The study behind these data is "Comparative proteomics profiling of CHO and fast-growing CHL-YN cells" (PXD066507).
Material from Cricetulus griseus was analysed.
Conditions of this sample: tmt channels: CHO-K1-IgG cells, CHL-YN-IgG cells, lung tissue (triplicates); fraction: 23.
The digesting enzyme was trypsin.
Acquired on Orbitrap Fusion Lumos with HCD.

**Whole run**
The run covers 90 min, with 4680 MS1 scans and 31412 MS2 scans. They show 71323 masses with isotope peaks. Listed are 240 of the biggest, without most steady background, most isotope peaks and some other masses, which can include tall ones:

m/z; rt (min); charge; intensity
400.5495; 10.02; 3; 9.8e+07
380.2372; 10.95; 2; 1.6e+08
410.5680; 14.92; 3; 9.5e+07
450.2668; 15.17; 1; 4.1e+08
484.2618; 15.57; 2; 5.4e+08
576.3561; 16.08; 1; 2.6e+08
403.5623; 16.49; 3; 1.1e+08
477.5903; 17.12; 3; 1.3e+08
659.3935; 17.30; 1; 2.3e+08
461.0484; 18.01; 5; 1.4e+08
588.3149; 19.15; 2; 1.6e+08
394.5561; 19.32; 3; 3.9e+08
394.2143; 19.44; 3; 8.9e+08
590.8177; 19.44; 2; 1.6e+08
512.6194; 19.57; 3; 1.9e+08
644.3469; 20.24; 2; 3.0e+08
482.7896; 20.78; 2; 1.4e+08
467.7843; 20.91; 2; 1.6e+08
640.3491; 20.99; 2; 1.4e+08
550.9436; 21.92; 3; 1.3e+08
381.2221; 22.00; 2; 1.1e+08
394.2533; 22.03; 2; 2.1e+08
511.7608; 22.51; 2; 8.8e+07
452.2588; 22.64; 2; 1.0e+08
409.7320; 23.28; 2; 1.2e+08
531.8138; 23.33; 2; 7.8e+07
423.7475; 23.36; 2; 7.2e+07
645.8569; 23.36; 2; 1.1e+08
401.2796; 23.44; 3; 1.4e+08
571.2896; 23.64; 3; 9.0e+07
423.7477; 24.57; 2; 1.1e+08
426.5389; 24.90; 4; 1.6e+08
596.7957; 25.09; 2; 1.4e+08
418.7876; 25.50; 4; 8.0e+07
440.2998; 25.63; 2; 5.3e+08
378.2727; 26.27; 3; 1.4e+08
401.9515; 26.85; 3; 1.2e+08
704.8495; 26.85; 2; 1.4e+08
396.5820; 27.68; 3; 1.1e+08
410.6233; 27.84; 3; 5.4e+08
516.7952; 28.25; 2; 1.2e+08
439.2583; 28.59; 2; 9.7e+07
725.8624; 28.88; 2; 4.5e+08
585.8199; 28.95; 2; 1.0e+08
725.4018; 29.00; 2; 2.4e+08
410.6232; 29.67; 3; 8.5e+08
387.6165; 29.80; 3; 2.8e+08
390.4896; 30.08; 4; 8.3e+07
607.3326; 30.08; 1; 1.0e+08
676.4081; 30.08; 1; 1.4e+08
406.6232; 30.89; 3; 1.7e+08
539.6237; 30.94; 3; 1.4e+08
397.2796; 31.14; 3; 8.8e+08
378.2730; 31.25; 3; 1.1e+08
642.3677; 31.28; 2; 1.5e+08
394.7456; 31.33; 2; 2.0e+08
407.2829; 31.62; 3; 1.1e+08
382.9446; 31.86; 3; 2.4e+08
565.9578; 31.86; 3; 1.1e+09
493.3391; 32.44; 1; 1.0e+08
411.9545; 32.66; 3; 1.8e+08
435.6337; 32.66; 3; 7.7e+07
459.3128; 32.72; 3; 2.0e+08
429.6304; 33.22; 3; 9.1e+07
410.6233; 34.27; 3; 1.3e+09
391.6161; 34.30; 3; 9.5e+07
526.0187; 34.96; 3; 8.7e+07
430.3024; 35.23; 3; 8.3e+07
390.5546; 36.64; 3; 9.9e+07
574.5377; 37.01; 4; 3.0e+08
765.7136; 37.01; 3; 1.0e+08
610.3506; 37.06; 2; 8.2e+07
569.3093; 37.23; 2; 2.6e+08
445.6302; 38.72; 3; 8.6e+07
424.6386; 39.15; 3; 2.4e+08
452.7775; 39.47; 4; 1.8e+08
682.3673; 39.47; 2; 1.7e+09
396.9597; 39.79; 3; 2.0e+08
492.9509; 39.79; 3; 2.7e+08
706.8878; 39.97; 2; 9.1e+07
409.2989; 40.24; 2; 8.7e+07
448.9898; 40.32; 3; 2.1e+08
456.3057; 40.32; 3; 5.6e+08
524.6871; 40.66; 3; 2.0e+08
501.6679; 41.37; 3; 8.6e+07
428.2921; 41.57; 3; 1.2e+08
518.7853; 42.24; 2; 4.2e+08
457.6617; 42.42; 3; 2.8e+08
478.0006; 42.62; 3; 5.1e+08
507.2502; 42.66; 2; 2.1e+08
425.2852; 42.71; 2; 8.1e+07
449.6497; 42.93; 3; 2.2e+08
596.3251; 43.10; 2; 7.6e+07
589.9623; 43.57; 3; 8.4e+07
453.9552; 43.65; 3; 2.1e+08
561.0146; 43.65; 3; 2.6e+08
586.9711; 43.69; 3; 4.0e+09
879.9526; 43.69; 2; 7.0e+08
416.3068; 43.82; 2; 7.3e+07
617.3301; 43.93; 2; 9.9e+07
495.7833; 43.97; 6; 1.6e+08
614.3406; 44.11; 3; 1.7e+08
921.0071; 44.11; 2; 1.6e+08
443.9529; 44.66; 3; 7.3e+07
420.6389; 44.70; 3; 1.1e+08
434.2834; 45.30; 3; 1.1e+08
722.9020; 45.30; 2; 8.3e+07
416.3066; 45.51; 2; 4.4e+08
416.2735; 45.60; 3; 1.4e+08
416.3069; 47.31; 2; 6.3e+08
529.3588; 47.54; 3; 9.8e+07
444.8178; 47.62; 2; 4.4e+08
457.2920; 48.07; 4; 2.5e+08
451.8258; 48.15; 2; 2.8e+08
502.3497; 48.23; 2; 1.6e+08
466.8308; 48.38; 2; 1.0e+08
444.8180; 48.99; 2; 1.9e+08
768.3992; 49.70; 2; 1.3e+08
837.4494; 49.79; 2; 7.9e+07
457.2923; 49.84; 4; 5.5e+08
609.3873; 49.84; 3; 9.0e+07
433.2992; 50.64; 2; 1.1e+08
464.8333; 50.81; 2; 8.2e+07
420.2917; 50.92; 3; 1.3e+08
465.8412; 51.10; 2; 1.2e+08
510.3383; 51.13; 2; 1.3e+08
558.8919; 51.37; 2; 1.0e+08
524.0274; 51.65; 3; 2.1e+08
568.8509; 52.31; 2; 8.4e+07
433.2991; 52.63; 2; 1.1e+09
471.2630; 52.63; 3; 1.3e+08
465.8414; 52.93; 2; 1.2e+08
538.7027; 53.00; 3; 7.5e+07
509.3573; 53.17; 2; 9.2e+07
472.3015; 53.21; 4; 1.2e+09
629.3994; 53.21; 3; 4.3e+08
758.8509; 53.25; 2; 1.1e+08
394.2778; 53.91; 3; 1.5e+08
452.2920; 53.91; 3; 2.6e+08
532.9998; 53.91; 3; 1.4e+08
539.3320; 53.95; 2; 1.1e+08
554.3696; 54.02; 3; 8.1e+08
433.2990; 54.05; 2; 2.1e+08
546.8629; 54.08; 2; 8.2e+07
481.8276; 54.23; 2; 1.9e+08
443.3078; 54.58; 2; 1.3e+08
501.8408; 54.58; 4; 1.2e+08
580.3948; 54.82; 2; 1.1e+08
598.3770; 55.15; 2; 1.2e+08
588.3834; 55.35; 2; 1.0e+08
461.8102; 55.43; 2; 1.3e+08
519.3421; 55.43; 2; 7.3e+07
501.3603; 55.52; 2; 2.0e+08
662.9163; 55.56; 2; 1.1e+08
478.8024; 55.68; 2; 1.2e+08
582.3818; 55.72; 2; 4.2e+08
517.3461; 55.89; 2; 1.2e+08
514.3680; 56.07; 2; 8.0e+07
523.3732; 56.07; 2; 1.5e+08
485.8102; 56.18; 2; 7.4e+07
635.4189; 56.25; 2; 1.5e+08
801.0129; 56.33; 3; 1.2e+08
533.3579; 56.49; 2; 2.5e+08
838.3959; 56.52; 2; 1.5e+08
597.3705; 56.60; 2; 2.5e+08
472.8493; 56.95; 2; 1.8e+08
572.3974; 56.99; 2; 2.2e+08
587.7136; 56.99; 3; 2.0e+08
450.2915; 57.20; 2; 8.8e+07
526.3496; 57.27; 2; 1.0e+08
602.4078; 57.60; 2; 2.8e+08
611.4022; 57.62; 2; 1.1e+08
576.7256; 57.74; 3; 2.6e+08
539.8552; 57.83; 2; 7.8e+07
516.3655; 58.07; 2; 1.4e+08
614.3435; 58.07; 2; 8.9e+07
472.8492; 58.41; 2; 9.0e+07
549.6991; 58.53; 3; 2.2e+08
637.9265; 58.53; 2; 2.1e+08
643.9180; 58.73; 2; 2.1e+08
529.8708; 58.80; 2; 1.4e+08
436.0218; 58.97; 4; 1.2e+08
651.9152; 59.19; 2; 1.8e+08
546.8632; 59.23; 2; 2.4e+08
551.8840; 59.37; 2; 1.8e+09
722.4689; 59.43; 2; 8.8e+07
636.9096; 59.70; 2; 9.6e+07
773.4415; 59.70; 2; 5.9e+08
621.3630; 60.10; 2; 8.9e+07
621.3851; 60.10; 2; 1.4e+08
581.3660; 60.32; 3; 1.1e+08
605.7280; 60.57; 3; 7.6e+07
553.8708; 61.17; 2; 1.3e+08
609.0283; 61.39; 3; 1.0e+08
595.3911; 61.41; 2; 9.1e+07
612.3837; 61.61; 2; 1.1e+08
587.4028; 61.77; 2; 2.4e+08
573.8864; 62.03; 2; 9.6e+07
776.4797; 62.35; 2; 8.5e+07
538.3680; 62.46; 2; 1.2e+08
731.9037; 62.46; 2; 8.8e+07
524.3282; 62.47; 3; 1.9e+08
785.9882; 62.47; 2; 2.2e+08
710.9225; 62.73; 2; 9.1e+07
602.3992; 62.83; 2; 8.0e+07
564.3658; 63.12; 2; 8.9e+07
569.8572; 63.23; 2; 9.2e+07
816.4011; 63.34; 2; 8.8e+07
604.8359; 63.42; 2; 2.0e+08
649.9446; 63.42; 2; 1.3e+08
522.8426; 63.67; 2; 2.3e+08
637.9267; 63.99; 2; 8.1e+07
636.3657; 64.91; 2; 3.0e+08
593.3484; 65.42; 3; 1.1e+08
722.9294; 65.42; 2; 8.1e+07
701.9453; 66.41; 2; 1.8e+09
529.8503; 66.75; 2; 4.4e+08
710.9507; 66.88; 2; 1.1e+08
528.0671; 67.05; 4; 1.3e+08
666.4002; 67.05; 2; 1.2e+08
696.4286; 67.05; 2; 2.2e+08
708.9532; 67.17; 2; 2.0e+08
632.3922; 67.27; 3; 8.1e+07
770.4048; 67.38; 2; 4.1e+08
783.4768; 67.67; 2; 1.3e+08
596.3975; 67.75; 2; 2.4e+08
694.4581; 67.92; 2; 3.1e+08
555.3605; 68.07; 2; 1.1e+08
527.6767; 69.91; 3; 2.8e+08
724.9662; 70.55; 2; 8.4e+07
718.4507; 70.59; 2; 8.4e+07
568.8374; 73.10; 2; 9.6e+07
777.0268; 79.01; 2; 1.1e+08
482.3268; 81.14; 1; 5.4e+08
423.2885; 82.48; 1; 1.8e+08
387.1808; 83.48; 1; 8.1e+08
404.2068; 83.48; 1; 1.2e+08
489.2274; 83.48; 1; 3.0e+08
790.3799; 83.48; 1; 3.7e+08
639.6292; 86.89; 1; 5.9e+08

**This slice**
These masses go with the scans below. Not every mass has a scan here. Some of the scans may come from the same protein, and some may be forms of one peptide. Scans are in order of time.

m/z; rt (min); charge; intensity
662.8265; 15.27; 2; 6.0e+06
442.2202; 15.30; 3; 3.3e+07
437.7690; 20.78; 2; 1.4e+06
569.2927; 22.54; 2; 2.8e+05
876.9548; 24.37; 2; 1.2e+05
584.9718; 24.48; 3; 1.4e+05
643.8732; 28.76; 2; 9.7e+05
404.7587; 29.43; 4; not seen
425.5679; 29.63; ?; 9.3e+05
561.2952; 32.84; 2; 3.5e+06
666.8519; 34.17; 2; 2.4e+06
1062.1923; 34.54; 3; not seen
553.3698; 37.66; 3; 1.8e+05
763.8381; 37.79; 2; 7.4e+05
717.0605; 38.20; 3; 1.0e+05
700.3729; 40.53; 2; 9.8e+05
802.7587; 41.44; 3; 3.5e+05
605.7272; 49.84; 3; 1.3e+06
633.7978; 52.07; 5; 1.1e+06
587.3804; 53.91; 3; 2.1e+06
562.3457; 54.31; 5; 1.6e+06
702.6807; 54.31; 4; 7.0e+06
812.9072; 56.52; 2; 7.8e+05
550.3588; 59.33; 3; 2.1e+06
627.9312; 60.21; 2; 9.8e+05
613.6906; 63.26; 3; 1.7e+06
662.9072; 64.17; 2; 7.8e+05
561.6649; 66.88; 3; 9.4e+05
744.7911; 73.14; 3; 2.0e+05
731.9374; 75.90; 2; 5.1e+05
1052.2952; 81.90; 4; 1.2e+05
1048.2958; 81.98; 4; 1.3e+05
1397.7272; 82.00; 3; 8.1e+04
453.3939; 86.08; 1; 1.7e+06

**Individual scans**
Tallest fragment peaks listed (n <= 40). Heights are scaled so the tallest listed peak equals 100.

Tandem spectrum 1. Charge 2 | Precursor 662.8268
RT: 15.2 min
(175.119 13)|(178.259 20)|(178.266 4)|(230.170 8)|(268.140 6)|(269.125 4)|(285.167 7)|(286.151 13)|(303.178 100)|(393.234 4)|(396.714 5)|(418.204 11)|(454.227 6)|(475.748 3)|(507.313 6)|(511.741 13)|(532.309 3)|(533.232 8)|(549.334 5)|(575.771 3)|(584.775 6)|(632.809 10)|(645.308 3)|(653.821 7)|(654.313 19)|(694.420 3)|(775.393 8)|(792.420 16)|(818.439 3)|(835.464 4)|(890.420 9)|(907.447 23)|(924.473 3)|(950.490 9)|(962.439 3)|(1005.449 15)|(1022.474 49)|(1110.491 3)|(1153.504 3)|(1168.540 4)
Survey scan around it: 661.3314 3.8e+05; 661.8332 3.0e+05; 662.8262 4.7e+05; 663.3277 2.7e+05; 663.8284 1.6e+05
Peptide call: (tmt)-YRQDDDQR (high, 99%)
Explained peaks: 175.12 y1 | 230.17 tag ion | 285.17 y2-18 | 286.15 y2-17 | 303.18 y2 | 393.23 b1 | 396.71 b4^2+ | 418.20 y3 | 454.23 b5^2+ | 511.74 b6^2+ | 532.31 b2-17 | 533.23 y4 | 549.33 b2 | 575.77 b7^2+ | 653.82 parent-18^2+ | 654.31 parent-17^2+ | 775.39 b4-17 | 792.42 b4 | 890.42 b5-17 | 907.45 b5 | 1005.45 b6-17 | 1022.47 b6

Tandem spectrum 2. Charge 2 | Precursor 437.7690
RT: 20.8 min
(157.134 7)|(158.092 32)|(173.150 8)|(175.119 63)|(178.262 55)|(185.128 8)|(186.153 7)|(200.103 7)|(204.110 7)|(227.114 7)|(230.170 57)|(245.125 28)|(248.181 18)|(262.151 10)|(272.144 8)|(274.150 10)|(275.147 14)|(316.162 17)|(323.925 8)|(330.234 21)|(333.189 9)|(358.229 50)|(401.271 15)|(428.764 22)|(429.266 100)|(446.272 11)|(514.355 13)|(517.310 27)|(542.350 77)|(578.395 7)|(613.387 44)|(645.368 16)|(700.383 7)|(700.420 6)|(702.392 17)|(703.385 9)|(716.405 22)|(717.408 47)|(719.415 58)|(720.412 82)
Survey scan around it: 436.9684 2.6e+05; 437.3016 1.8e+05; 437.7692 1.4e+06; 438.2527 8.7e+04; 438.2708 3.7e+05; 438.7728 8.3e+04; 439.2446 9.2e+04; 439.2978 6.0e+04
Peptide call: (tmt)-AGAIASR (fairly high, 95%)
Explained peaks: 157.13 int(AI-28) | 158.09 y1-17 | 175.12 y1 | 185.13 int(AI) | 230.17 tag ion | 245.13 y2-17 | 262.15 y2 | 316.16 y3-17 | 330.23 a2 | 333.19 y3 | 358.23 b2 | 401.27 a3 | 428.76 parent-18^2+ | 429.27 b3 | 446.27 y4 | 514.36 a4 | 517.31 y5 | 542.35 b4 | 613.39 b5 | 700.42 b6

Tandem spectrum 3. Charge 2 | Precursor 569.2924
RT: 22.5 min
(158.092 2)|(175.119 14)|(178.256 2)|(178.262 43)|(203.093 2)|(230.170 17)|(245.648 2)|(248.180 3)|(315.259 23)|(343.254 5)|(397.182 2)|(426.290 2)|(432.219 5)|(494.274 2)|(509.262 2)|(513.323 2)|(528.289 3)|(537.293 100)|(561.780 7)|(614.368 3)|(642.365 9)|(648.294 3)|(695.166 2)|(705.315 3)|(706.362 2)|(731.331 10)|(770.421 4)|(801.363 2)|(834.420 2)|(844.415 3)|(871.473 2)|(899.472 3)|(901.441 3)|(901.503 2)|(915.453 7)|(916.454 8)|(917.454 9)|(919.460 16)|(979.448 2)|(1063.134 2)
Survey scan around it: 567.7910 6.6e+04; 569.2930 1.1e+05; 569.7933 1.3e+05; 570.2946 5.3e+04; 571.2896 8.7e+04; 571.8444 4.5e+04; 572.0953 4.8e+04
Peptide call: (tmt)-IM(ox)SEQER (high, 98%)
Explained peaks: 158.09 y1-17 | 175.12 y1 | 230.17 tag ion | 315.26 a1 | 343.25 b1 | 426.29 b2-64 | 432.22 y3 | 513.32 b3-64 | 537.29 parent-64^2+ | 642.37 b4-64 | 648.29 y5 | 706.36 b4 | 731.33 y6-64 | 770.42 b5-64 | 834.42 b5 | 899.47 b6-64

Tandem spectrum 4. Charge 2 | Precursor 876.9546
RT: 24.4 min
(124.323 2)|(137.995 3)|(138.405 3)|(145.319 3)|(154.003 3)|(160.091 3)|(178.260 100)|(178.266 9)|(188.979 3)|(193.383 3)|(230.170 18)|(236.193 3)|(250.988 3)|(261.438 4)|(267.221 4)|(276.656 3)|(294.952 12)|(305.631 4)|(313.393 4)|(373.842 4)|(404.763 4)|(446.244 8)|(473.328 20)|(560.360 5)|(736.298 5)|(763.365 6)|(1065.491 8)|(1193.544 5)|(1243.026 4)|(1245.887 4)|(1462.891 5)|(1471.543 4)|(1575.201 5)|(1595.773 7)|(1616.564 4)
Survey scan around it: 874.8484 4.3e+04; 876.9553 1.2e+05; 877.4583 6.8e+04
Peptide call: (tmt)-TDSTESSGAQSPK(tmt) (fairly high, 90%)
Explained peaks: 230.17 tag ion | 446.24 b2 | 473.33 y2 | 560.36 y3 | 763.37 b5 | 1065.49 b9 | 1193.54 b10

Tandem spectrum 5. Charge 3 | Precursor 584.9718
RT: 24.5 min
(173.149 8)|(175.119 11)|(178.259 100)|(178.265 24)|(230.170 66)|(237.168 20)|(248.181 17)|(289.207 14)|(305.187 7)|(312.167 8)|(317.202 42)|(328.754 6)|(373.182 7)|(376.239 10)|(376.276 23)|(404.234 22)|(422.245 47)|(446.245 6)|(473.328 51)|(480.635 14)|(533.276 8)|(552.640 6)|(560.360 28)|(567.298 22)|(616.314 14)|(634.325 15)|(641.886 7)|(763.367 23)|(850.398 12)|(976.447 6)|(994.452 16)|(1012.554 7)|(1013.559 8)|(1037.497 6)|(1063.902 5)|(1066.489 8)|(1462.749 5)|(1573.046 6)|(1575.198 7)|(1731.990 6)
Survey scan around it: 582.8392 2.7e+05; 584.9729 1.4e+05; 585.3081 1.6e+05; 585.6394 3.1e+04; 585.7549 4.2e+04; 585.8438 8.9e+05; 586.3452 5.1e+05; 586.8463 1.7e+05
Same neutral mass as scan 4, in a different charge state and at about the same time. Recurring here: that scan's b2, b5, y2 and y3.
Peptide call: (tmt)-TDSTESSGAQSPK(tmt) (high, 99%)
Explained peaks: 230.17 tag ion | 237.17 y2^2+ | 376.28 y1 | 446.25 b2 | 473.33 y2 | 533.28 b3 | 560.36 y3 | 616.31 b4-18 | 634.33 b4 | 763.37 b5 | 850.40 b6 | 976.45 b8-18 | 994.45 b8

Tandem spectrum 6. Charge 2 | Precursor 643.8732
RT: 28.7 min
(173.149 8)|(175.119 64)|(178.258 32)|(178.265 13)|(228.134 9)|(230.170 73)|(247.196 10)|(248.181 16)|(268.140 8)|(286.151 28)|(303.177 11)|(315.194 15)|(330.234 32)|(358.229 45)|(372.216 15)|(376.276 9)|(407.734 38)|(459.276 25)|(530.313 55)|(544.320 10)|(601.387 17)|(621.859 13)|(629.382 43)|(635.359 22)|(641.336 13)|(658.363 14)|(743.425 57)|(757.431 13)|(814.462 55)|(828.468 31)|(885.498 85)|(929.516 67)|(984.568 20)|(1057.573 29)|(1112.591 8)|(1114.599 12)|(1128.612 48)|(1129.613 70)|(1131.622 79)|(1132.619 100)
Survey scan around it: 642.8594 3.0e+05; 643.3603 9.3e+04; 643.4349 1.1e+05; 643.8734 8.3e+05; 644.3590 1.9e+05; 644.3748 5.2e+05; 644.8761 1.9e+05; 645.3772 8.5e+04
Peptide call: (tmt)-QTAVNAAVQR (high, 99%)
Explained peaks: 175.12 y1 | 228.13 int(VQ) | 230.17 tag ion | 286.15 y2-17 | 303.18 y2 | 330.23 a1 | 358.23 b1 | 459.28 b2 | 530.31 b3 | 544.32 y5 | 601.39 a4 | 629.38 b4 | 635.36 parent-17^2+ | 641.34 y6-17 | 658.36 y6 | 743.43 b5 | 757.43 y7 | 814.46 b6 | 828.47 y8 | 885.50 b7 | 929.52 y9 | 984.57 b8

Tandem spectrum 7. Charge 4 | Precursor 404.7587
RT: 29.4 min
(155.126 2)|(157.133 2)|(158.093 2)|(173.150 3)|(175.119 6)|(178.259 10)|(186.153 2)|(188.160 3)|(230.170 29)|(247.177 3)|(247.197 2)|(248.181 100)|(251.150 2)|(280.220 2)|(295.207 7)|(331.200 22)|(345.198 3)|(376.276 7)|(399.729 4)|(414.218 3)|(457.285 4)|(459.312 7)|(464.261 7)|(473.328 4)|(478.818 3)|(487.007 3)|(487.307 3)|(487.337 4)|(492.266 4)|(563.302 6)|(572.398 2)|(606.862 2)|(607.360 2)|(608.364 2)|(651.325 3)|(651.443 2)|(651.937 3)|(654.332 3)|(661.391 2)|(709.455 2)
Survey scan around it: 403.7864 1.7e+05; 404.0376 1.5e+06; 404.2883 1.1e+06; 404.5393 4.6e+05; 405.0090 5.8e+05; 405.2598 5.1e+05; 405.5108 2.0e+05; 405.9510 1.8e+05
Peptide call: no confident match

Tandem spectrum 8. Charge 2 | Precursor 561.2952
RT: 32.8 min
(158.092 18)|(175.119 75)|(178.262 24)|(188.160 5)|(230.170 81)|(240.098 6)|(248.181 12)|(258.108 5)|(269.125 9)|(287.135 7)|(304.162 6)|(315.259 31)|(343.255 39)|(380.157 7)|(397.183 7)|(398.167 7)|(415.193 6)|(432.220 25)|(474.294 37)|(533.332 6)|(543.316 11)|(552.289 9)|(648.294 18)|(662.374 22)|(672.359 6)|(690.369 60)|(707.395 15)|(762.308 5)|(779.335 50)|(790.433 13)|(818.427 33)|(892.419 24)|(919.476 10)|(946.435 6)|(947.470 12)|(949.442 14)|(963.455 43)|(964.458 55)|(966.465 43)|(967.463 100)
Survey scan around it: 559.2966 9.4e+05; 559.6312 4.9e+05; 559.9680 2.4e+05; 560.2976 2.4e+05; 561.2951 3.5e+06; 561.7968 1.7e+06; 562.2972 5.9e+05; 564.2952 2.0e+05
Relative to scan 3, the neutral mass is about 15.99 Da lighter. The peaks in common include scan 3's b1, y1, y3 and y5. Moved by the same mass: scan 3's b4 to 690.37, b5 to 818.43.
Peptide call: (tmt)-IMSEQER (fairly high, 95%)
Explained peaks: 158.09 y1-17 | 175.12 y1 | 230.17 tag ion | 240.10 int(EQ-18) | 258.11 int(EQ) | 287.14 y2-17 | 304.16 y2 | 315.26 a1 | 343.26 b1 | 415.19 y3-17 | 432.22 y3 | 474.29 b2 | 533.33 a3 | 543.32 b3-18 | 552.29 parent-18^2+ | 648.29 y5 | 662.37 a4 | 672.36 b4-18 | 690.37 b4 | 762.31 y6-17 | 779.34 y6 | 790.43 a5 | 818.43 b5 | 919.48 a6 | 947.47 b6

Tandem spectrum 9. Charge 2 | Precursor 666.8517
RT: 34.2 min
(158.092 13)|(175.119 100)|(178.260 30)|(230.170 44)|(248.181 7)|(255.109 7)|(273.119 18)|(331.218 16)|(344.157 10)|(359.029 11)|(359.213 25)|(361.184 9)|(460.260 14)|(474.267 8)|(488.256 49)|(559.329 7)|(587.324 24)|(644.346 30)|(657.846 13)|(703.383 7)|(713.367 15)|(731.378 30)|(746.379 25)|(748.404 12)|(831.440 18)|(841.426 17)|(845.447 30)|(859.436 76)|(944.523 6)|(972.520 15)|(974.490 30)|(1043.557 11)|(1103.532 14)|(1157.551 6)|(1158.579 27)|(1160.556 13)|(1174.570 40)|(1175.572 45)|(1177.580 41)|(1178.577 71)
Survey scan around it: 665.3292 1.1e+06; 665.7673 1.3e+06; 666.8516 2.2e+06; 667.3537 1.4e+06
Peptide call: (tmt)-EEVGSQIADR (high, 99%)
Explained peaks: 158.09 y1-17 | 175.12 y1 | 230.17 tag ion | 273.12 y2-17 | 331.22 a1 | 344.16 y3-17 | 359.21 b1 | 361.18 y3 | 460.26 a2 | 474.27 y4 | 488.26 b2 | 559.33 a3 | 587.32 b3 | 644.35 b4 | 657.85 parent-18^2+ | 703.38 a5 | 713.37 b5-18 | 731.38 b5 | 746.38 y7 | 831.44 a6 | 841.43 b6-18 | 845.45 y8 | 859.44 b6 | 944.52 a7 | 972.52 b7 | 974.49 y9 | 1043.56 b8 | 1158.58 b9

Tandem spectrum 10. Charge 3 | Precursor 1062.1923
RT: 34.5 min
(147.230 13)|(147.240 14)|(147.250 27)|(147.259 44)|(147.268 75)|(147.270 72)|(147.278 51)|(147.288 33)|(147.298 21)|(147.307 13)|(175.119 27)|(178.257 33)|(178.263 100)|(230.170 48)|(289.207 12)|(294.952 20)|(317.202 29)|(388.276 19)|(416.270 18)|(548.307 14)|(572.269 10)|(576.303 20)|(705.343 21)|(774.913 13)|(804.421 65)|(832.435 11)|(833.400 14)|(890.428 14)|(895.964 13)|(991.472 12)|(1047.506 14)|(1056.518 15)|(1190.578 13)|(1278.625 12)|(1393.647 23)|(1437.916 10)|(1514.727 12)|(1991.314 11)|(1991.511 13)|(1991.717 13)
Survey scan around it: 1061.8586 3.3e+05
Peptide call: (tmt)-SVC(cam)EQGTSTVDQNSGK(tmt)QDATVQTER picked at isotope +1 (high, 99%)
Explained peaks: 175.12 y1 | 230.17 tag ion | 289.21 a1 | 317.20 b1 | 388.28 a2 | 416.27 b2 | 548.31 a3 | 576.30 b3 | 705.34 b4 | 774.91 y12^2+ | 804.42 y7 | 833.40 b5 | 890.43 b6 | 895.96 y14^2+ | 991.47 b7 | 1047.51 y9 | 1190.58 b18^2+ | 1278.63 b10 | 1393.65 b11

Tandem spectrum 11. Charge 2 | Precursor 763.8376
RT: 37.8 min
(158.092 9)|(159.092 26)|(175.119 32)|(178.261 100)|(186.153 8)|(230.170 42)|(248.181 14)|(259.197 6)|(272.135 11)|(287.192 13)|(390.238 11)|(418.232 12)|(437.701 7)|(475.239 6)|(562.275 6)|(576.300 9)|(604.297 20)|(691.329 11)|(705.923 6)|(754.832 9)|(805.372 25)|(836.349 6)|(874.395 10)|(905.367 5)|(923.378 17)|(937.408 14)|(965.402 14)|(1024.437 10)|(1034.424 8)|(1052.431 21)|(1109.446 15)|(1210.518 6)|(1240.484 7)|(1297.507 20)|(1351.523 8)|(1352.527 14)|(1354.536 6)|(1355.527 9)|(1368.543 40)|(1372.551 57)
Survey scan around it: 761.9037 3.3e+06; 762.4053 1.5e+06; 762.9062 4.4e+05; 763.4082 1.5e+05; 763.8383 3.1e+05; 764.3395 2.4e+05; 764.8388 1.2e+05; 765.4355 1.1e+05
Peptide call: (tmt)-GMGESNC(cam)SWNR (high, 99%)
Explained peaks: 158.09 y1-17 | 159.09 immonium W | 175.12 y1 | 230.17 tag ion | 259.20 a1 | 272.14 y2-17 | 287.19 b1 | 390.24 a2 | 418.23 b2 | 475.24 y3 | 562.28 y4 | 576.30 a4 | 604.30 b4 | 691.33 b5 | 754.83 parent-18^2+ | 805.37 b6 | 836.35 y6 | 905.37 y7-18 | 923.38 y7 | 937.41 a7 | 965.40 b7 | 1024.44 a8 | 1034.42 b8-18 | 1052.43 b8 | 1109.45 y9 | 1240.48 y10

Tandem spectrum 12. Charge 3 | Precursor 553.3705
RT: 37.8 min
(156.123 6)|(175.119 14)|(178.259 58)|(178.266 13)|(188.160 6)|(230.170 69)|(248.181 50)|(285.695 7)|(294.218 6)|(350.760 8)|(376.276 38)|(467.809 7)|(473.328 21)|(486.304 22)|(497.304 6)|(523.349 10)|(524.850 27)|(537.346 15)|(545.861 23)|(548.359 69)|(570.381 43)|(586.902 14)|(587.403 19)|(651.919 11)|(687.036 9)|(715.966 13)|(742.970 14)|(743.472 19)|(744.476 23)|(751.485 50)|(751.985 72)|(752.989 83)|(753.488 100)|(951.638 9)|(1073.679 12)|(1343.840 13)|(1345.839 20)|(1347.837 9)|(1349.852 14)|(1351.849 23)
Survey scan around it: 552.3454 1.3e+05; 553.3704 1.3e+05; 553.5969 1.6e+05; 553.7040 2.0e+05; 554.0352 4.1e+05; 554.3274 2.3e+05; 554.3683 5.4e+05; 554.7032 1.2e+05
Peptide call: unknown

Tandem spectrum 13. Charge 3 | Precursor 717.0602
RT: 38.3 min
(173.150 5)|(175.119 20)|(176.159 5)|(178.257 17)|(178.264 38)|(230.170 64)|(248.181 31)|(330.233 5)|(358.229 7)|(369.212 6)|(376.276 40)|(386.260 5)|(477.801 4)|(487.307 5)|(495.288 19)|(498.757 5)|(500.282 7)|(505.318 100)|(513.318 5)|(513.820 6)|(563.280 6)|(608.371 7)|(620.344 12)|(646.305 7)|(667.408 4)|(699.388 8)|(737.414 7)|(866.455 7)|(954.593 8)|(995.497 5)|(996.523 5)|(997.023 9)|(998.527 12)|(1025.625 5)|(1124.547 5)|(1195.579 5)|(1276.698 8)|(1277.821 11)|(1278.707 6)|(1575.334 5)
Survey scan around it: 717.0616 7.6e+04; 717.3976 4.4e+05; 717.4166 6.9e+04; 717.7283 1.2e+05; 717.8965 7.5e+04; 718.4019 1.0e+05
Peptide call: (tmt)-GAHLEEEEAPK(tmt)PLDR (high, 99%)
Explained peaks: 175.12 y1 | 230.17 tag ion | 330.23 a2 | 358.23 b2 | 369.21 b5^2+ | 477.80 y6^2+ | 495.29 b3 | 500.28 y4 | 513.32 y7^2+ | 513.82 y7^2+ isotope | 608.37 b4 | 737.41 b5 | 866.46 b6 | 954.59 y6 | 995.50 b7 | 1025.63 y7 | 1124.55 b8 | 1195.58 b9

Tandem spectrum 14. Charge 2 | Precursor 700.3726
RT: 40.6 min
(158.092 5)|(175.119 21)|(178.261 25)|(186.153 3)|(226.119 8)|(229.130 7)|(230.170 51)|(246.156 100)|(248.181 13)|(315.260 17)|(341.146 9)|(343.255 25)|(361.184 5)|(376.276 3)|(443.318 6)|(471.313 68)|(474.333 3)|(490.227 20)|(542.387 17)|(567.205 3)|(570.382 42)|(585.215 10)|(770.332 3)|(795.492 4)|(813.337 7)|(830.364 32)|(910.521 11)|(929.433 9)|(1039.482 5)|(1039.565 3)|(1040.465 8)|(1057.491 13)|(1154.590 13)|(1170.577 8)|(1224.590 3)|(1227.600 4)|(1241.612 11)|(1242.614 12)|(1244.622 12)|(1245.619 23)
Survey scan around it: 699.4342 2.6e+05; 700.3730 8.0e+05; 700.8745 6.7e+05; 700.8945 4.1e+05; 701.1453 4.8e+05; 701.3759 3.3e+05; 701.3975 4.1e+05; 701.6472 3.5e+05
Peptide call: (tmt)-IQVPQDEDAR (high, 99%)
Explained peaks: 158.09 y1-17 | 175.12 y1 | 226.12 int(PQ) | 229.13 y2-17 | 230.17 tag ion | 246.16 y2 | 315.26 a1 | 341.15 int(PQD) | 343.26 b1 | 361.18 y3 | 443.32 a2 | 471.31 b2 | 490.23 y4 | 542.39 a3 | 570.38 b3 | 585.22 int(PQDED) | 795.49 b5 | 813.34 y7-17 | 830.36 y7 | 910.52 b6 | 929.43 y8 | 1039.48 y9-18 | 1039.57 b7 | 1040.47 y9-17 | 1057.49 y9 | 1154.59 b8

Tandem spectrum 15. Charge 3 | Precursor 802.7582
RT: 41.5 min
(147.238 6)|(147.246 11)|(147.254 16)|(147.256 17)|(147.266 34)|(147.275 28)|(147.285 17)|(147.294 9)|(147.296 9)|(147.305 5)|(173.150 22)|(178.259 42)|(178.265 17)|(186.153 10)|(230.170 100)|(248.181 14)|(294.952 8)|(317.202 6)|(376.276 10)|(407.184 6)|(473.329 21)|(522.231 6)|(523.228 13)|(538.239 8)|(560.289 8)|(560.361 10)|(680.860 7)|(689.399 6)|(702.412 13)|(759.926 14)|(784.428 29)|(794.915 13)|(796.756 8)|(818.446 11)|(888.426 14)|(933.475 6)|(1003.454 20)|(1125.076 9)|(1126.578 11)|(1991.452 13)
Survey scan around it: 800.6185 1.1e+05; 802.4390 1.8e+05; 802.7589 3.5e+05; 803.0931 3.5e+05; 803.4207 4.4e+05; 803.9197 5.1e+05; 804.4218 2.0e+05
Peptide call: (tmt)-SENVNDDK(tmt)LDEESPK(tmt) (high, 99%)
Explained peaks: 230.17 tag ion | 317.20 b1 | 376.28 y1 | 473.33 y2 | 560.29 b3 | 560.36 y3 | 680.86 b8^2+ | 689.40 y4 | 702.41 y8^2+ | 759.93 y9^2+ | 794.92 b10^2+ | 796.76 parent-18^3+ | 818.45 y5 | 888.43 b6 | 933.48 y6 | 1003.45 b7

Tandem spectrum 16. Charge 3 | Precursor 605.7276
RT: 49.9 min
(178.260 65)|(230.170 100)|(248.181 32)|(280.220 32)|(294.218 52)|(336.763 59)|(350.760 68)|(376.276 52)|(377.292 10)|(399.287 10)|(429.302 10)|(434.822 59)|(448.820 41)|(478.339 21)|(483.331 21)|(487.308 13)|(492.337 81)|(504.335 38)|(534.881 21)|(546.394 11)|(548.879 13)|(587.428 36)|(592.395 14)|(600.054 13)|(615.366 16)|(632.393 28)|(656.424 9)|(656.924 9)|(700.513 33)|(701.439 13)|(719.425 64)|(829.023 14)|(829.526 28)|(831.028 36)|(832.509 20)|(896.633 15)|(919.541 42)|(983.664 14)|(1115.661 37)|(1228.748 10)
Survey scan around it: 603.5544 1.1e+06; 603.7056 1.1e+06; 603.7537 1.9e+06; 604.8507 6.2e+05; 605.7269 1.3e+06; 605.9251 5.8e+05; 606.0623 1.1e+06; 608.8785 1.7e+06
Peptide call: (tmt)-K(tmt)LPVSLSQQK(tmt) (high, 99%)
Explained peaks: 230.17 tag ion | 294.22 b1^2+ | 350.76 b2^2+ | 376.28 y1 | 399.29 b3^2+ | 448.82 b4^2+ | 483.33 b5-18^2+ | 487.31 y2-17 | 492.34 b5^2+ | 504.34 y2 | 548.88 b6^2+ | 587.43 b1 | 592.40 b7^2+ | 600.05 parent-17^3+ | 615.37 y3-17 | 632.39 y3 | 656.42 b8^2+ | 656.92 b8^2+ isotope | 700.51 b2 | 719.43 y4 | 832.51 y5 | 896.63 b4 | 919.54 y6 | 983.66 b5 | 1115.66 y8 | 1228.75 y9

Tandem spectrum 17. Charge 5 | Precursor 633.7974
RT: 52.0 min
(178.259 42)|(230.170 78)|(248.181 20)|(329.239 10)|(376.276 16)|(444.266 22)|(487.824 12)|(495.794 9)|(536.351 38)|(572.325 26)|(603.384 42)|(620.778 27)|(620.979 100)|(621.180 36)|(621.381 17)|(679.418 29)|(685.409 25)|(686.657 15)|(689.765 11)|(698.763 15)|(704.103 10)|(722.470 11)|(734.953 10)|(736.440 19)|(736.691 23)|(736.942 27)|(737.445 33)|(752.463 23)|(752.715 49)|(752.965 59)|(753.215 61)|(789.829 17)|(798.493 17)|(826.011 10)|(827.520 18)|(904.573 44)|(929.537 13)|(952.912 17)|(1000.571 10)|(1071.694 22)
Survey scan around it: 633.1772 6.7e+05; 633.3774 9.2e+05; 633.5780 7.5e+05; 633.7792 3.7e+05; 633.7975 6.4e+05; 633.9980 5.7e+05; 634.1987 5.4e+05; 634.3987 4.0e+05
Peptide call: (tmt)-VDQIIMAK(tmt)PAGGPK(tmt)PPSGK(tmt)K(tmt) (high, 99%)
Explained peaks: 230.17 tag ion | 329.24 b1 | 376.28 y1 | 444.27 b2 | 487.82 y5^2+ | 536.35 y6^2+ | 572.33 b3 | 603.38 y12^3+ | 679.42 b8^2+ | 685.41 b4 | 698.76 b14^3+ | 722.47 y13^3+ | 789.83 y15^3+ | 798.49 b5 | 827.52 y16^3+ | 904.57 y12^2+ | 929.54 b6 | 1000.57 b7 | 1071.69 y6

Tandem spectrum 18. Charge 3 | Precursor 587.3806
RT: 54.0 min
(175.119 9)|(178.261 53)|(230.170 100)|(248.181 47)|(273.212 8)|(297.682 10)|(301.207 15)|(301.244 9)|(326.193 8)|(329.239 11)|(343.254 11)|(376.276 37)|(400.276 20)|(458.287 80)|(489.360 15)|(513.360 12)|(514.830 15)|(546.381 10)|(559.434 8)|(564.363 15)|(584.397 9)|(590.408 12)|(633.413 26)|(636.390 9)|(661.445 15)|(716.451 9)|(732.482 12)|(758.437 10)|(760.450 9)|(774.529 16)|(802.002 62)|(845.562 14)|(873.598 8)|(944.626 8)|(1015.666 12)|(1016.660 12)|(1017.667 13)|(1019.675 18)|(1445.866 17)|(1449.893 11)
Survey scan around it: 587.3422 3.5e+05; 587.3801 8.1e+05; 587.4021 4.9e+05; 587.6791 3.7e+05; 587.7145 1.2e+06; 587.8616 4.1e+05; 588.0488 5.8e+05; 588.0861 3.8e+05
Peptide call: (tmt)-VNK(tmt)DIVSGLK(tmt) (high, 99%)
Explained peaks: 230.17 tag ion | 301.24 a1 | 329.24 b1 | 376.28 y1 | 458.29 b4^2+ | 489.36 y2 | 514.83 b5^2+ | 546.38 y3 | 564.36 b6^2+ | 633.41 y4 | 636.39 b8^2+ | 716.45 y9^2+ | 732.48 y5 | 845.56 y6
Apparently also in the isolation window: (tmt)-AVIATLK(tmt), charge 2, m/z 587.40; its peaks: 400.28 b2 | 513.36 b3 | 584.40 b4 | 590.41 y3 | 661.45 y4 | 774.53 y5 | 873.60 y6

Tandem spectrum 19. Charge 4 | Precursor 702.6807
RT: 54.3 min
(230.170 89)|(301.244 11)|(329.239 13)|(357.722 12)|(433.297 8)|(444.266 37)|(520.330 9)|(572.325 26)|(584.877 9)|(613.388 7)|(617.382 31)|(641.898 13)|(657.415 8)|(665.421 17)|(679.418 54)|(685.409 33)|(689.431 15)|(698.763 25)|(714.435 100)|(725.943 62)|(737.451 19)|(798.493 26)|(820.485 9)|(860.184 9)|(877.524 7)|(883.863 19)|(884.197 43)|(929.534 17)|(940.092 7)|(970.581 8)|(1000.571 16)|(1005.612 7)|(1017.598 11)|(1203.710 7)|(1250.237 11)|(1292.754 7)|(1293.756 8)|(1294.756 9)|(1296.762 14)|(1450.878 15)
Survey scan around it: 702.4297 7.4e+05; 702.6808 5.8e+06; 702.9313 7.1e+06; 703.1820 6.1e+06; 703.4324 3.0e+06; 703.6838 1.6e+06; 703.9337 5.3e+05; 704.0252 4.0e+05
Against scan 17, the neutral mass is about 357.26 Da lighter. Shared peaks include that scan's b2, b3, b4, b5, b6, b7, b8^2+ and b14^3+. Shifted by that mass, divided by the ion's charge: that scan's y6 to 714.44 (y5 here), y6^2+ to 357.72 (y5^2+ here), y12^2+ to 725.94 (y11^2+ here).
Peptide call: (tmt)-VDQIIMAK(tmt)PAGGPK(tmt)PPSGK(tmt) (high, 99%)
Explained peaks: 230.17 tag ion | 301.24 a1 | 329.24 b1 | 357.72 y5^2+ | 433.30 y2 | 444.27 b2 | 520.33 y3 | 572.33 b3 | 584.88 y7^2+ | 613.39 y8^2+ | 617.38 y4 | 641.90 y9^2+ | 657.42 a4 | 679.42 b8^2+ | 685.41 b4 | 698.76 b14^3+ | 714.44 y5 | 725.94 y11^2+ | 737.45 int(PAGGPK(tmt)) | 798.49 b5 | 820.49 b12^2+ | 929.53 b6 | 940.09 y13^2+ | 1000.57 b7 | 1005.61 y14^2+ | 1450.88 y11

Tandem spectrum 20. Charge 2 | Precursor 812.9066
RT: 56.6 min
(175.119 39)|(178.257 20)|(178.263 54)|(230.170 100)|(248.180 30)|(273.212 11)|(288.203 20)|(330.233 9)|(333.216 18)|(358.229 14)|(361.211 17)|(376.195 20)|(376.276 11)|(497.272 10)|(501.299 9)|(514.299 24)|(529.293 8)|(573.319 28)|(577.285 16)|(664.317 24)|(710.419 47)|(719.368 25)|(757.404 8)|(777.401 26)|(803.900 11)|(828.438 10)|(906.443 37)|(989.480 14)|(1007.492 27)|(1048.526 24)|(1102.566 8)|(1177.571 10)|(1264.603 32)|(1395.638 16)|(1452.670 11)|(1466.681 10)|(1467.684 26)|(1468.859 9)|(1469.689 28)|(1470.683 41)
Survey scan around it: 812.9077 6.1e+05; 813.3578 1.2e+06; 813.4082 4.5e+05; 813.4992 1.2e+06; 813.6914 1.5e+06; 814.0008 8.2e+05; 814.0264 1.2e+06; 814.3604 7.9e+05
Peptide call: (tmt)-MSESLETLENSR (high, 99%)
Explained peaks: 175.12 y1 | 230.17 tag ion | 333.22 a1 | 361.21 b1 | 376.20 y3 | 577.29 b3 | 664.32 b4 | 719.37 y6 | 777.40 b5 | 803.90 parent-18^2+ | 906.44 b6 | 989.48 b7-18 | 1007.49 b7 | 1048.53 y9 | 1102.57 b8-18 | 1177.57 y10 | 1264.60 y11

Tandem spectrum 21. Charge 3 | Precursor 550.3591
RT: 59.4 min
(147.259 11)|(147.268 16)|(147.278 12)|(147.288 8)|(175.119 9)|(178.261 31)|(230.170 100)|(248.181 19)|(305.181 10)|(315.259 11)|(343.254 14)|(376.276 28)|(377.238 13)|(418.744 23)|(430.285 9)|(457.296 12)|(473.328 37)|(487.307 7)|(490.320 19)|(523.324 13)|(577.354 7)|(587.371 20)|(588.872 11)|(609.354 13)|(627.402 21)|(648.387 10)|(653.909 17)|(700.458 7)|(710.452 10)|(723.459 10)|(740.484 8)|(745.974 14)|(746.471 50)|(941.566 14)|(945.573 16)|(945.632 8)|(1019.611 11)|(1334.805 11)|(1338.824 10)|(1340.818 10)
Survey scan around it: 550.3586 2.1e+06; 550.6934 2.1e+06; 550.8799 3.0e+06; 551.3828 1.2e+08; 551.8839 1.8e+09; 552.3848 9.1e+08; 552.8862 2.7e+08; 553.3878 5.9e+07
Peptide call: (tmt)-LSFLK(tmt)EPK(tmt) (high, 99%)
Explained peaks: 230.17 tag ion | 315.26 a1 | 343.25 b1 | 376.28 y1 | 430.29 b2 | 473.33 y2 | 577.35 b3 | 588.87 b6^2+ | 653.91 y7^2+

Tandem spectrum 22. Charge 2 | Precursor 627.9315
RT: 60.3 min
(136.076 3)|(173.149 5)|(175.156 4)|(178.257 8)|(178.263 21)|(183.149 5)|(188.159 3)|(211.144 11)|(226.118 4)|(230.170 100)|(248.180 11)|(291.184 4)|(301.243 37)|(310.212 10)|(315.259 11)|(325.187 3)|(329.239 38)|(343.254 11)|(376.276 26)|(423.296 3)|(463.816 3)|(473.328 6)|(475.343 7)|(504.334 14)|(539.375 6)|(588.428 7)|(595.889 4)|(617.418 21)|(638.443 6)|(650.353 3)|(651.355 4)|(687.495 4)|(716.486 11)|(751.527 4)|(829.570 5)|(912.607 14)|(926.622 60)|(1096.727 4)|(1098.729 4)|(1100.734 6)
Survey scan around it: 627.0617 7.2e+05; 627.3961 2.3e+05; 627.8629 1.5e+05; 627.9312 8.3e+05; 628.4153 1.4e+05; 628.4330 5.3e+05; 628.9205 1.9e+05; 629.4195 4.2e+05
Peptide call: (tmt)-VPLVLQK(tmt) (high, 99%)
Explained peaks: 183.15 int(PL-28) | 211.14 int(PL) | 230.17 tag ion | 301.24 a1 | 310.21 int(PLV) | 329.24 b1 | 376.28 y1 | 423.30 int(PLVL) | 463.82 y6^2+ | 504.33 y2 | 539.38 b3 | 617.42 y3 | 638.44 b4 | 716.49 y4 | 751.53 b5 | 829.57 y5 | 926.62 y6

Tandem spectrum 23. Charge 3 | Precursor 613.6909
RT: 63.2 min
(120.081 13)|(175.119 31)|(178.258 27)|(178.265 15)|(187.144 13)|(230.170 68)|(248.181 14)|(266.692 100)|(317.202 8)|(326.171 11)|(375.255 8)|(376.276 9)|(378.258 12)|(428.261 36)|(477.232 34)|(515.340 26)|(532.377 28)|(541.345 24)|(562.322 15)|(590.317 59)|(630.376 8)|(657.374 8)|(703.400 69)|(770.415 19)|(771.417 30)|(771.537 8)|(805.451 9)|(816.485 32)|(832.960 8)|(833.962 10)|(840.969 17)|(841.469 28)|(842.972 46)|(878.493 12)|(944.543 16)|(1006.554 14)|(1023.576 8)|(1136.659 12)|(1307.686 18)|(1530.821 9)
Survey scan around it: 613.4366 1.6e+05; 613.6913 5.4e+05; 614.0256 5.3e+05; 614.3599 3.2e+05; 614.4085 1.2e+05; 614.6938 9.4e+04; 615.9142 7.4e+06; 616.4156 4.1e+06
Peptide call: (tmt)-SC(cam)LLLQFTDK(tmt)R (high, 99%)
Explained peaks: 120.08 immonium F | 175.12 y1 | 230.17 tag ion | 266.69 y2^2+ | 317.20 b1 | 477.23 b2 | 532.38 y2 | 562.32 a3 | 590.32 b3 | 630.38 y3-17 | 703.40 b4 | 816.49 b5 | 878.49 y5-17 | 944.54 b6 | 1006.55 y6-17 | 1023.58 y6 | 1136.66 y7 | 1307.69 b9

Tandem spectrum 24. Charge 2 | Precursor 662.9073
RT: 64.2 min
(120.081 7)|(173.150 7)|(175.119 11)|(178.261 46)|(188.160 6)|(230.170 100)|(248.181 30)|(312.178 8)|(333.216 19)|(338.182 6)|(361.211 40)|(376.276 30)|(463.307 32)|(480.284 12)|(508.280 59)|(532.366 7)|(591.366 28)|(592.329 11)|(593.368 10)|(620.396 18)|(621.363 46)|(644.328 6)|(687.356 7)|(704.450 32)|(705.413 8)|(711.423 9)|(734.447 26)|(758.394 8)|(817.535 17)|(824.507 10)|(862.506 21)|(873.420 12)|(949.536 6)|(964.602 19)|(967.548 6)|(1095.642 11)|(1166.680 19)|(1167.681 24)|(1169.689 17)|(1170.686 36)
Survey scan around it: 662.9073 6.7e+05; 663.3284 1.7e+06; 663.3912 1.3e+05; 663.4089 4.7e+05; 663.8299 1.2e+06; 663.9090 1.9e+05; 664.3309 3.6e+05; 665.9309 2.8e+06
Peptide call: (tmt)-MFILQSK(tmt) (high, 99%)
Explained peaks: 120.08 immonium F | 230.17 tag ion | 333.22 a1 | 361.21 b1 | 376.28 y1 | 463.31 y2 | 480.28 a2 | 508.28 b2 | 591.37 y3 | 593.37 a3 | 621.36 b3 | 704.45 y4 | 734.45 b4 | 817.54 y5 | 862.51 b5 | 949.54 b6 | 964.60 y6

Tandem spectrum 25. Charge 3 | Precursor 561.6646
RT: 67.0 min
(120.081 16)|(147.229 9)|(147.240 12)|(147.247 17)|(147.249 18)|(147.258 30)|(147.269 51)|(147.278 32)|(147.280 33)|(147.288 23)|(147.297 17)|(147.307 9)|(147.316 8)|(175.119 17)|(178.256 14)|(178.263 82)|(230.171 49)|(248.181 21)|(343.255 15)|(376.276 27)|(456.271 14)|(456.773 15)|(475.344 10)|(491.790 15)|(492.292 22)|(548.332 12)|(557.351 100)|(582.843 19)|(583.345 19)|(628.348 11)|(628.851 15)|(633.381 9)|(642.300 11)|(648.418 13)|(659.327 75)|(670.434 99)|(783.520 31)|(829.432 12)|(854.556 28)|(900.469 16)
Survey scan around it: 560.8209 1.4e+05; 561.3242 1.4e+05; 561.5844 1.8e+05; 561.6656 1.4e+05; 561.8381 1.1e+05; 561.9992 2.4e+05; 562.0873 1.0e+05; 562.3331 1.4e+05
Peptide call: (tmt)-LVDIIAAVPSHYR (high, 99%)
Explained peaks: 175.12 y1 | 230.17 tag ion | 343.26 b1 | 557.35 b3 | 642.30 y5-17 | 659.33 y5 | 670.43 b4 | 783.52 b5 | 829.43 y7 | 854.56 b6 | 900.47 y8

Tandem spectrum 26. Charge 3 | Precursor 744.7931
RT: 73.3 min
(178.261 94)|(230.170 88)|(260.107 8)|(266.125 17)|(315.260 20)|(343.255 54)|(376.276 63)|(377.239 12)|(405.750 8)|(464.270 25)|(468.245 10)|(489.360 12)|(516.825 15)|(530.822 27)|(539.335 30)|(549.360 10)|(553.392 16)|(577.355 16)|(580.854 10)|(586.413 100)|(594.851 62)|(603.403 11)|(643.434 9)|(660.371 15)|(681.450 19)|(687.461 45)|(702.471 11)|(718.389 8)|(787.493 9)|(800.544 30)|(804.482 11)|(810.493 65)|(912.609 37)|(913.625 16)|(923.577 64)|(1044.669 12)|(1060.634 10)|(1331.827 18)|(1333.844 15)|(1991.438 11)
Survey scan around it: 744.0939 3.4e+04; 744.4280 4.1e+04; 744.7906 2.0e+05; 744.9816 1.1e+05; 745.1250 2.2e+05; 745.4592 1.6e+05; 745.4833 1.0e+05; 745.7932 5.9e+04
Peptide call: (tmt)-IPLQELHQMILTPIK(tmt) (high, 99%)
Explained peaks: 230.17 tag ion | 260.11 int(QM) | 266.13 int(HQ) | 315.26 a1 | 343.26 b1 | 376.28 y1 | 468.25 int(PLQE) | 489.36 y2 | 530.82 b7^2+ | 553.39 b3 | 586.41 y3 | 594.85 b8^2+ | 660.37 b9^2+ | 681.45 b4 | 687.46 y4 | 718.39 int(PLQELH) | 800.54 y5 | 810.49 b5 | 913.63 y6 | 923.58 b6 | 1044.67 y7 | 1060.63 b7

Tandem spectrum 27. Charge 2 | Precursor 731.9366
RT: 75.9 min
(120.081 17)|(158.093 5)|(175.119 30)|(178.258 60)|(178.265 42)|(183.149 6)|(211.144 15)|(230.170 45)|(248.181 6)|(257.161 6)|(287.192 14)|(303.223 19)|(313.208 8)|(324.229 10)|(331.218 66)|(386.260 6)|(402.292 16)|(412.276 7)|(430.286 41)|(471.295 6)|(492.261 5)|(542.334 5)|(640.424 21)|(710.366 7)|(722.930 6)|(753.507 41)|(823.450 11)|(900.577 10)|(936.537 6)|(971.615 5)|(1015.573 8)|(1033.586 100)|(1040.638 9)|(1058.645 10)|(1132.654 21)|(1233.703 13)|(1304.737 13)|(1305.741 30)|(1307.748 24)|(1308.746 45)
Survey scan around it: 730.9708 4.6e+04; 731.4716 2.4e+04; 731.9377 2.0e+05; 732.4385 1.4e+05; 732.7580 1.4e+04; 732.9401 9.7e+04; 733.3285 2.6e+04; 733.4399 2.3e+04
Peptide call: (tmt)-TVPLLFASMVR (high, 99%)
Explained peaks: 120.08 immonium F | 158.09 y1-17 | 175.12 y1 | 183.15 int(PL-28) | 211.14 int(PL) | 230.17 tag ion | 257.16 y2-17 | 303.22 a1 | 324.23 int(PLL) | 331.22 b1 | 402.29 a2 | 412.28 b2-18 | 430.29 b2 | 471.30 int(PLLF) | 492.26 y4 | 542.33 int(PLLFA) | 640.42 b4 | 710.37 y6 | 722.93 parent-18^2+ | 753.51 b5 | 823.45 y7 | 900.58 b6 | 936.54 y8 | 971.62 b7 | 1015.57 y9-18 | 1033.59 y9 | 1040.64 b8-18 | 1058.65 b8 | 1132.65 y10

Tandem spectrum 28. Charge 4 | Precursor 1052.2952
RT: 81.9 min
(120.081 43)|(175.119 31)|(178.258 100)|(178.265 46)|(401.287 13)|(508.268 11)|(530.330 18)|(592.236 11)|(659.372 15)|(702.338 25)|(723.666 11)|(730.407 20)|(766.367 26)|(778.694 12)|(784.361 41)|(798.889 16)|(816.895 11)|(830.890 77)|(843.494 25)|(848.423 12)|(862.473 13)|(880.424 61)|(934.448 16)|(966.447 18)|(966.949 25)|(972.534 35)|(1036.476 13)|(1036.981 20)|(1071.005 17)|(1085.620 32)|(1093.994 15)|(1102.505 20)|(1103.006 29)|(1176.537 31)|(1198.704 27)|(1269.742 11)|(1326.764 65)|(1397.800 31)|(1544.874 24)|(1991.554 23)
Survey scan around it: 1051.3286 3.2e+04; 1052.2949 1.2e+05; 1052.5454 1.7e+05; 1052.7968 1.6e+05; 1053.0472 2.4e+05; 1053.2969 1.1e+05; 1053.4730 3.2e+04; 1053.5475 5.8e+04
Peptide call: (tmt)-MIVM(ox)ASHMQEQEVGDGTNFVLVFAGALLELAEELLR (low, 45%); alternatively (tmt)-MIVMASHM(ox)QEQEVGDGTNFVLVFAGALLELAEELLR (very low, 30%); alternatively (tmt)-M(ox)IVMASHMQEQEVGDGTNFVLVFAGALLELAEELLR (very low, 20%)
Positional isomers that this scan does not fully resolve.
Explained peaks for the first candidate: 120.08 immonium F | 175.12 y1 | 401.29 y3 | 508.27 b7^2+ | 530.33 y4 | 659.37 y5 | 702.34 b10^2+ | 730.41 y6 | 766.37 b11^2+ | 830.89 b12^2+ | 843.49 y7 | 880.42 b13^2+ | 966.45 b15^2+ | 966.95 b15^2+ isotope | 972.53 y8 | 1036.48 b17-18^2+ | 1036.98 b17-18^2+ isotope | 1085.62 y9 | 1093.99 b18-17^2+ | 1102.51 b18^2+ | 1103.01 b18^2+ isotope | 1198.70 y10 | 1269.74 y11 | 1326.76 y12 | 1397.80 y13 | 1544.87 y14

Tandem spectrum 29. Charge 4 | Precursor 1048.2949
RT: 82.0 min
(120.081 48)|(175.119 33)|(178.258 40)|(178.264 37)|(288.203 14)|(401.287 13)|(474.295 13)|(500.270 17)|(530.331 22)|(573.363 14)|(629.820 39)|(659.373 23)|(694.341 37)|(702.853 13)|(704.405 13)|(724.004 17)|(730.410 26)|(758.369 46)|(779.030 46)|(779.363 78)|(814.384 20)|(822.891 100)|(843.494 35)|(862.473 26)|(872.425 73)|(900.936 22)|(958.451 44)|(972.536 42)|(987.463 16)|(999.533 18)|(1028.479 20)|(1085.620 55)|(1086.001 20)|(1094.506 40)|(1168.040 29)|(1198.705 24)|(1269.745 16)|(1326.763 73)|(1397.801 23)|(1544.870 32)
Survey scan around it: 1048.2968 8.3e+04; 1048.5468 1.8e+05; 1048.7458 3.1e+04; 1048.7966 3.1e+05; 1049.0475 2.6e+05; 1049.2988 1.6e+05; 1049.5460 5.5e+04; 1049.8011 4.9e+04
Peptide call: (tmt)-MIVMASHMQEQEVGDGTNFVLVFAGALLELAEELLR (high, 99%)
Explained peaks: 120.08 immonium F | 175.12 y1 | 288.20 y2 | 401.29 y3 | 474.30 b2 | 500.27 b7^2+ | 530.33 y4 | 573.36 b3 | 629.82 b9^2+ | 659.37 y5 | 694.34 b10^2+ | 704.41 b4 | 730.41 y6 | 758.37 b11^2+ | 814.38 b12-17^2+ | 822.89 b12^2+ | 843.49 y7 | 862.47 b6 | 872.43 b13^2+ | 900.94 b14^2+ | 958.45 b15^2+ | 972.54 y8 | 999.53 b7 | 1028.48 b17-18^2+ | 1085.62 y9 | 1086.00 b18-17^2+ | 1094.51 b18^2+ | 1168.04 b19^2+ | 1198.71 y10 | 1269.75 y11 | 1326.76 y12 | 1397.80 y13 | 1544.87 y14

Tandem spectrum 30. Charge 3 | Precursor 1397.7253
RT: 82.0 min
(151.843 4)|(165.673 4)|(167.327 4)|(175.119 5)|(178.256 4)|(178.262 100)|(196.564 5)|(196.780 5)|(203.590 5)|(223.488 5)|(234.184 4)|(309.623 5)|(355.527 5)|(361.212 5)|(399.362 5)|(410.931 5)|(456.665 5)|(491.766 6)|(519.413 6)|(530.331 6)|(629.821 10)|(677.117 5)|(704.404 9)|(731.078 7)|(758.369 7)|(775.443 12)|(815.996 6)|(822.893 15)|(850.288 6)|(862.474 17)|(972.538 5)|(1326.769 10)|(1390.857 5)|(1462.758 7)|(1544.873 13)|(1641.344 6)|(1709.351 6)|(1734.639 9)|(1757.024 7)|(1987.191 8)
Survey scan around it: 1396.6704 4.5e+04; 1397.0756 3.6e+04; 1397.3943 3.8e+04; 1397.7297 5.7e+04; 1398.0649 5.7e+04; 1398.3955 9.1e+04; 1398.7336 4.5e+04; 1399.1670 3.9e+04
Peptide call: (tmt)-MIVMASHMQEQEVGDGTNFVLVFAGALLELAEELLR picked at isotope +1 (fairly high, 90%)
Explained peaks: 175.12 y1 | 361.21 b1 | 530.33 y4 | 629.82 b9^2+ | 704.40 b4 | 758.37 b11^2+ | 775.44 b5 | 822.89 b12^2+ | 862.47 b6 | 972.54 y8 | 1326.77 y12 | 1544.87 y14 | 1757.02 y16

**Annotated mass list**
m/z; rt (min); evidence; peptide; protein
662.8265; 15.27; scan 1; (tmt)-YRQDDDQR; Snd1
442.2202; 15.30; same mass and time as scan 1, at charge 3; (tmt)-YRQDDDQR; Snd1
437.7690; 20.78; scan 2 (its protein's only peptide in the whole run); (tmt)-AGAIASR; Nf2 (rests on one peptide)
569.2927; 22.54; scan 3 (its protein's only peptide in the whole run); (tmt)-IM(ox)SEQER; Cnot6l (rests on one peptide)
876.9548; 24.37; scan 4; (tmt)-TDSTESSGAQSPK(tmt); Apc
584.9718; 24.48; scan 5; (tmt)-TDSTESSGAQSPK(tmt); Apc
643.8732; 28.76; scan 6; (tmt)-QTAVNAAVQR; Apc
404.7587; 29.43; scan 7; no label; -
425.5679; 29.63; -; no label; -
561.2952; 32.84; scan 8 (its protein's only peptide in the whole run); (tmt)-IMSEQER; Cnot6l (rests on one peptide)
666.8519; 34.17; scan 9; (tmt)-EEVGSQIADR; Ndufaf5
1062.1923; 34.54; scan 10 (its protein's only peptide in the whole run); (tmt)-SVC(cam)EQGTSTVDQNSGK(tmt)QDATVQTER picked at isotope +1; Tp53bp1 (rests on one peptide)
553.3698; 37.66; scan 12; no label; -
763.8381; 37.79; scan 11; (tmt)-GMGESNC(cam)SWNR; Ndufaf5
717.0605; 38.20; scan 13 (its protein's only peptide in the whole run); (tmt)-GAHLEEEEAPK(tmt)PLDR; DNA topoisomerase 2-binding protein 1 (A0A061I3Z5) (rests on one peptide)
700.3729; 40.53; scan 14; (tmt)-IQVPQDEDAR; Snd1
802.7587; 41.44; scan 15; (tmt)-SENVNDDK(tmt)LDEESPK(tmt); Arid4a
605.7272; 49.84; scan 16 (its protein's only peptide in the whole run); (tmt)-K(tmt)LPVSLSQQK(tmt); Pex16 (rests on one peptide)
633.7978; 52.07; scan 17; (tmt)-VDQIIMAK(tmt)PAGGPK(tmt)PPSGK(tmt)K(tmt); Cct8
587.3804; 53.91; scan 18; (tmt)-VNK(tmt)DIVSGLK(tmt); a variant or close relative of Arhgdib
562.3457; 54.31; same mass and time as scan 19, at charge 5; (tmt)-VDQIIMAK(tmt)PAGGPK(tmt)PPSGK(tmt); Cct8
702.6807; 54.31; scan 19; (tmt)-VDQIIMAK(tmt)PAGGPK(tmt)PPSGK(tmt); Cct8
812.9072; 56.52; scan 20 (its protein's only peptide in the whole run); (tmt)-MSESLETLENSR; Polk (rests on one peptide)
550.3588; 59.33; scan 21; (tmt)-LSFLK(tmt)EPK(tmt); Ankyrin 3, epithelial (A0A8C2M3W6)
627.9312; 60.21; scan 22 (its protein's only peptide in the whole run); (tmt)-VPLVLQK(tmt); Arhgap28 (rests on one peptide)
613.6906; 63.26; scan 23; (tmt)-SC(cam)LLLQFTDK(tmt)R; CHD8
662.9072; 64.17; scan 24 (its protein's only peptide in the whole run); (tmt)-MFILQSK(tmt); Pfdn1 (rests on one peptide)
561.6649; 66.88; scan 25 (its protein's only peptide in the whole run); (tmt)-LVDIIAAVPSHYR; Elp3 (rests on one peptide)
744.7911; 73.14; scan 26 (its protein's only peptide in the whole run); (tmt)-IPLQELHQMILTPIK(tmt); Samd4a (rests on one peptide)
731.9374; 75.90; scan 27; (tmt)-TVPLLFASMVR; Arachidonate--CoA ligase (G3I9Y6)
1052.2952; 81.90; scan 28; (tmt)-MIVM(ox)ASHMQEQEVGDGTNFVLVFAGALLELAEELLR (site uncertain); Cct8
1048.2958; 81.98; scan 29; (tmt)-MIVMASHMQEQEVGDGTNFVLVFAGALLELAEELLR; Cct8
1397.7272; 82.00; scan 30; (tmt)-MIVMASHMQEQEVGDGTNFVLVFAGALLELAEELLR picked at isotope +1; Cct8
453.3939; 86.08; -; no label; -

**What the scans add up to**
- Scans 1 and 14: 2 peptides of Staphylococcal nuclease domain-containing protein (Snd1, A0A9J7JA06). These scans cover residues 465-472 and 812-821 of its 921 residues.
- Scans 4, 5 and 6: 2 peptides of Adenomatous polyposis coli protein (Apc, A0A8C2QMZ6). These scans cover residues 1486-1495 and 2837-2849 of its 2860 residues.
- Scans 9 and 11: 2 peptides of Arginine-hydroxylase NDUFAF5, mitochondrial (Ndufaf5, G3HX55). These scans cover residues 74-83 and 261-271 of its 345 residues.
- Scans 17, 19, 28, 29 and 30: 3 peptides of T-complex protein 1 subunit theta (Cct8, A0A8C2QC84). These scans cover residues 85-120 and 521-540 of its 548 residues.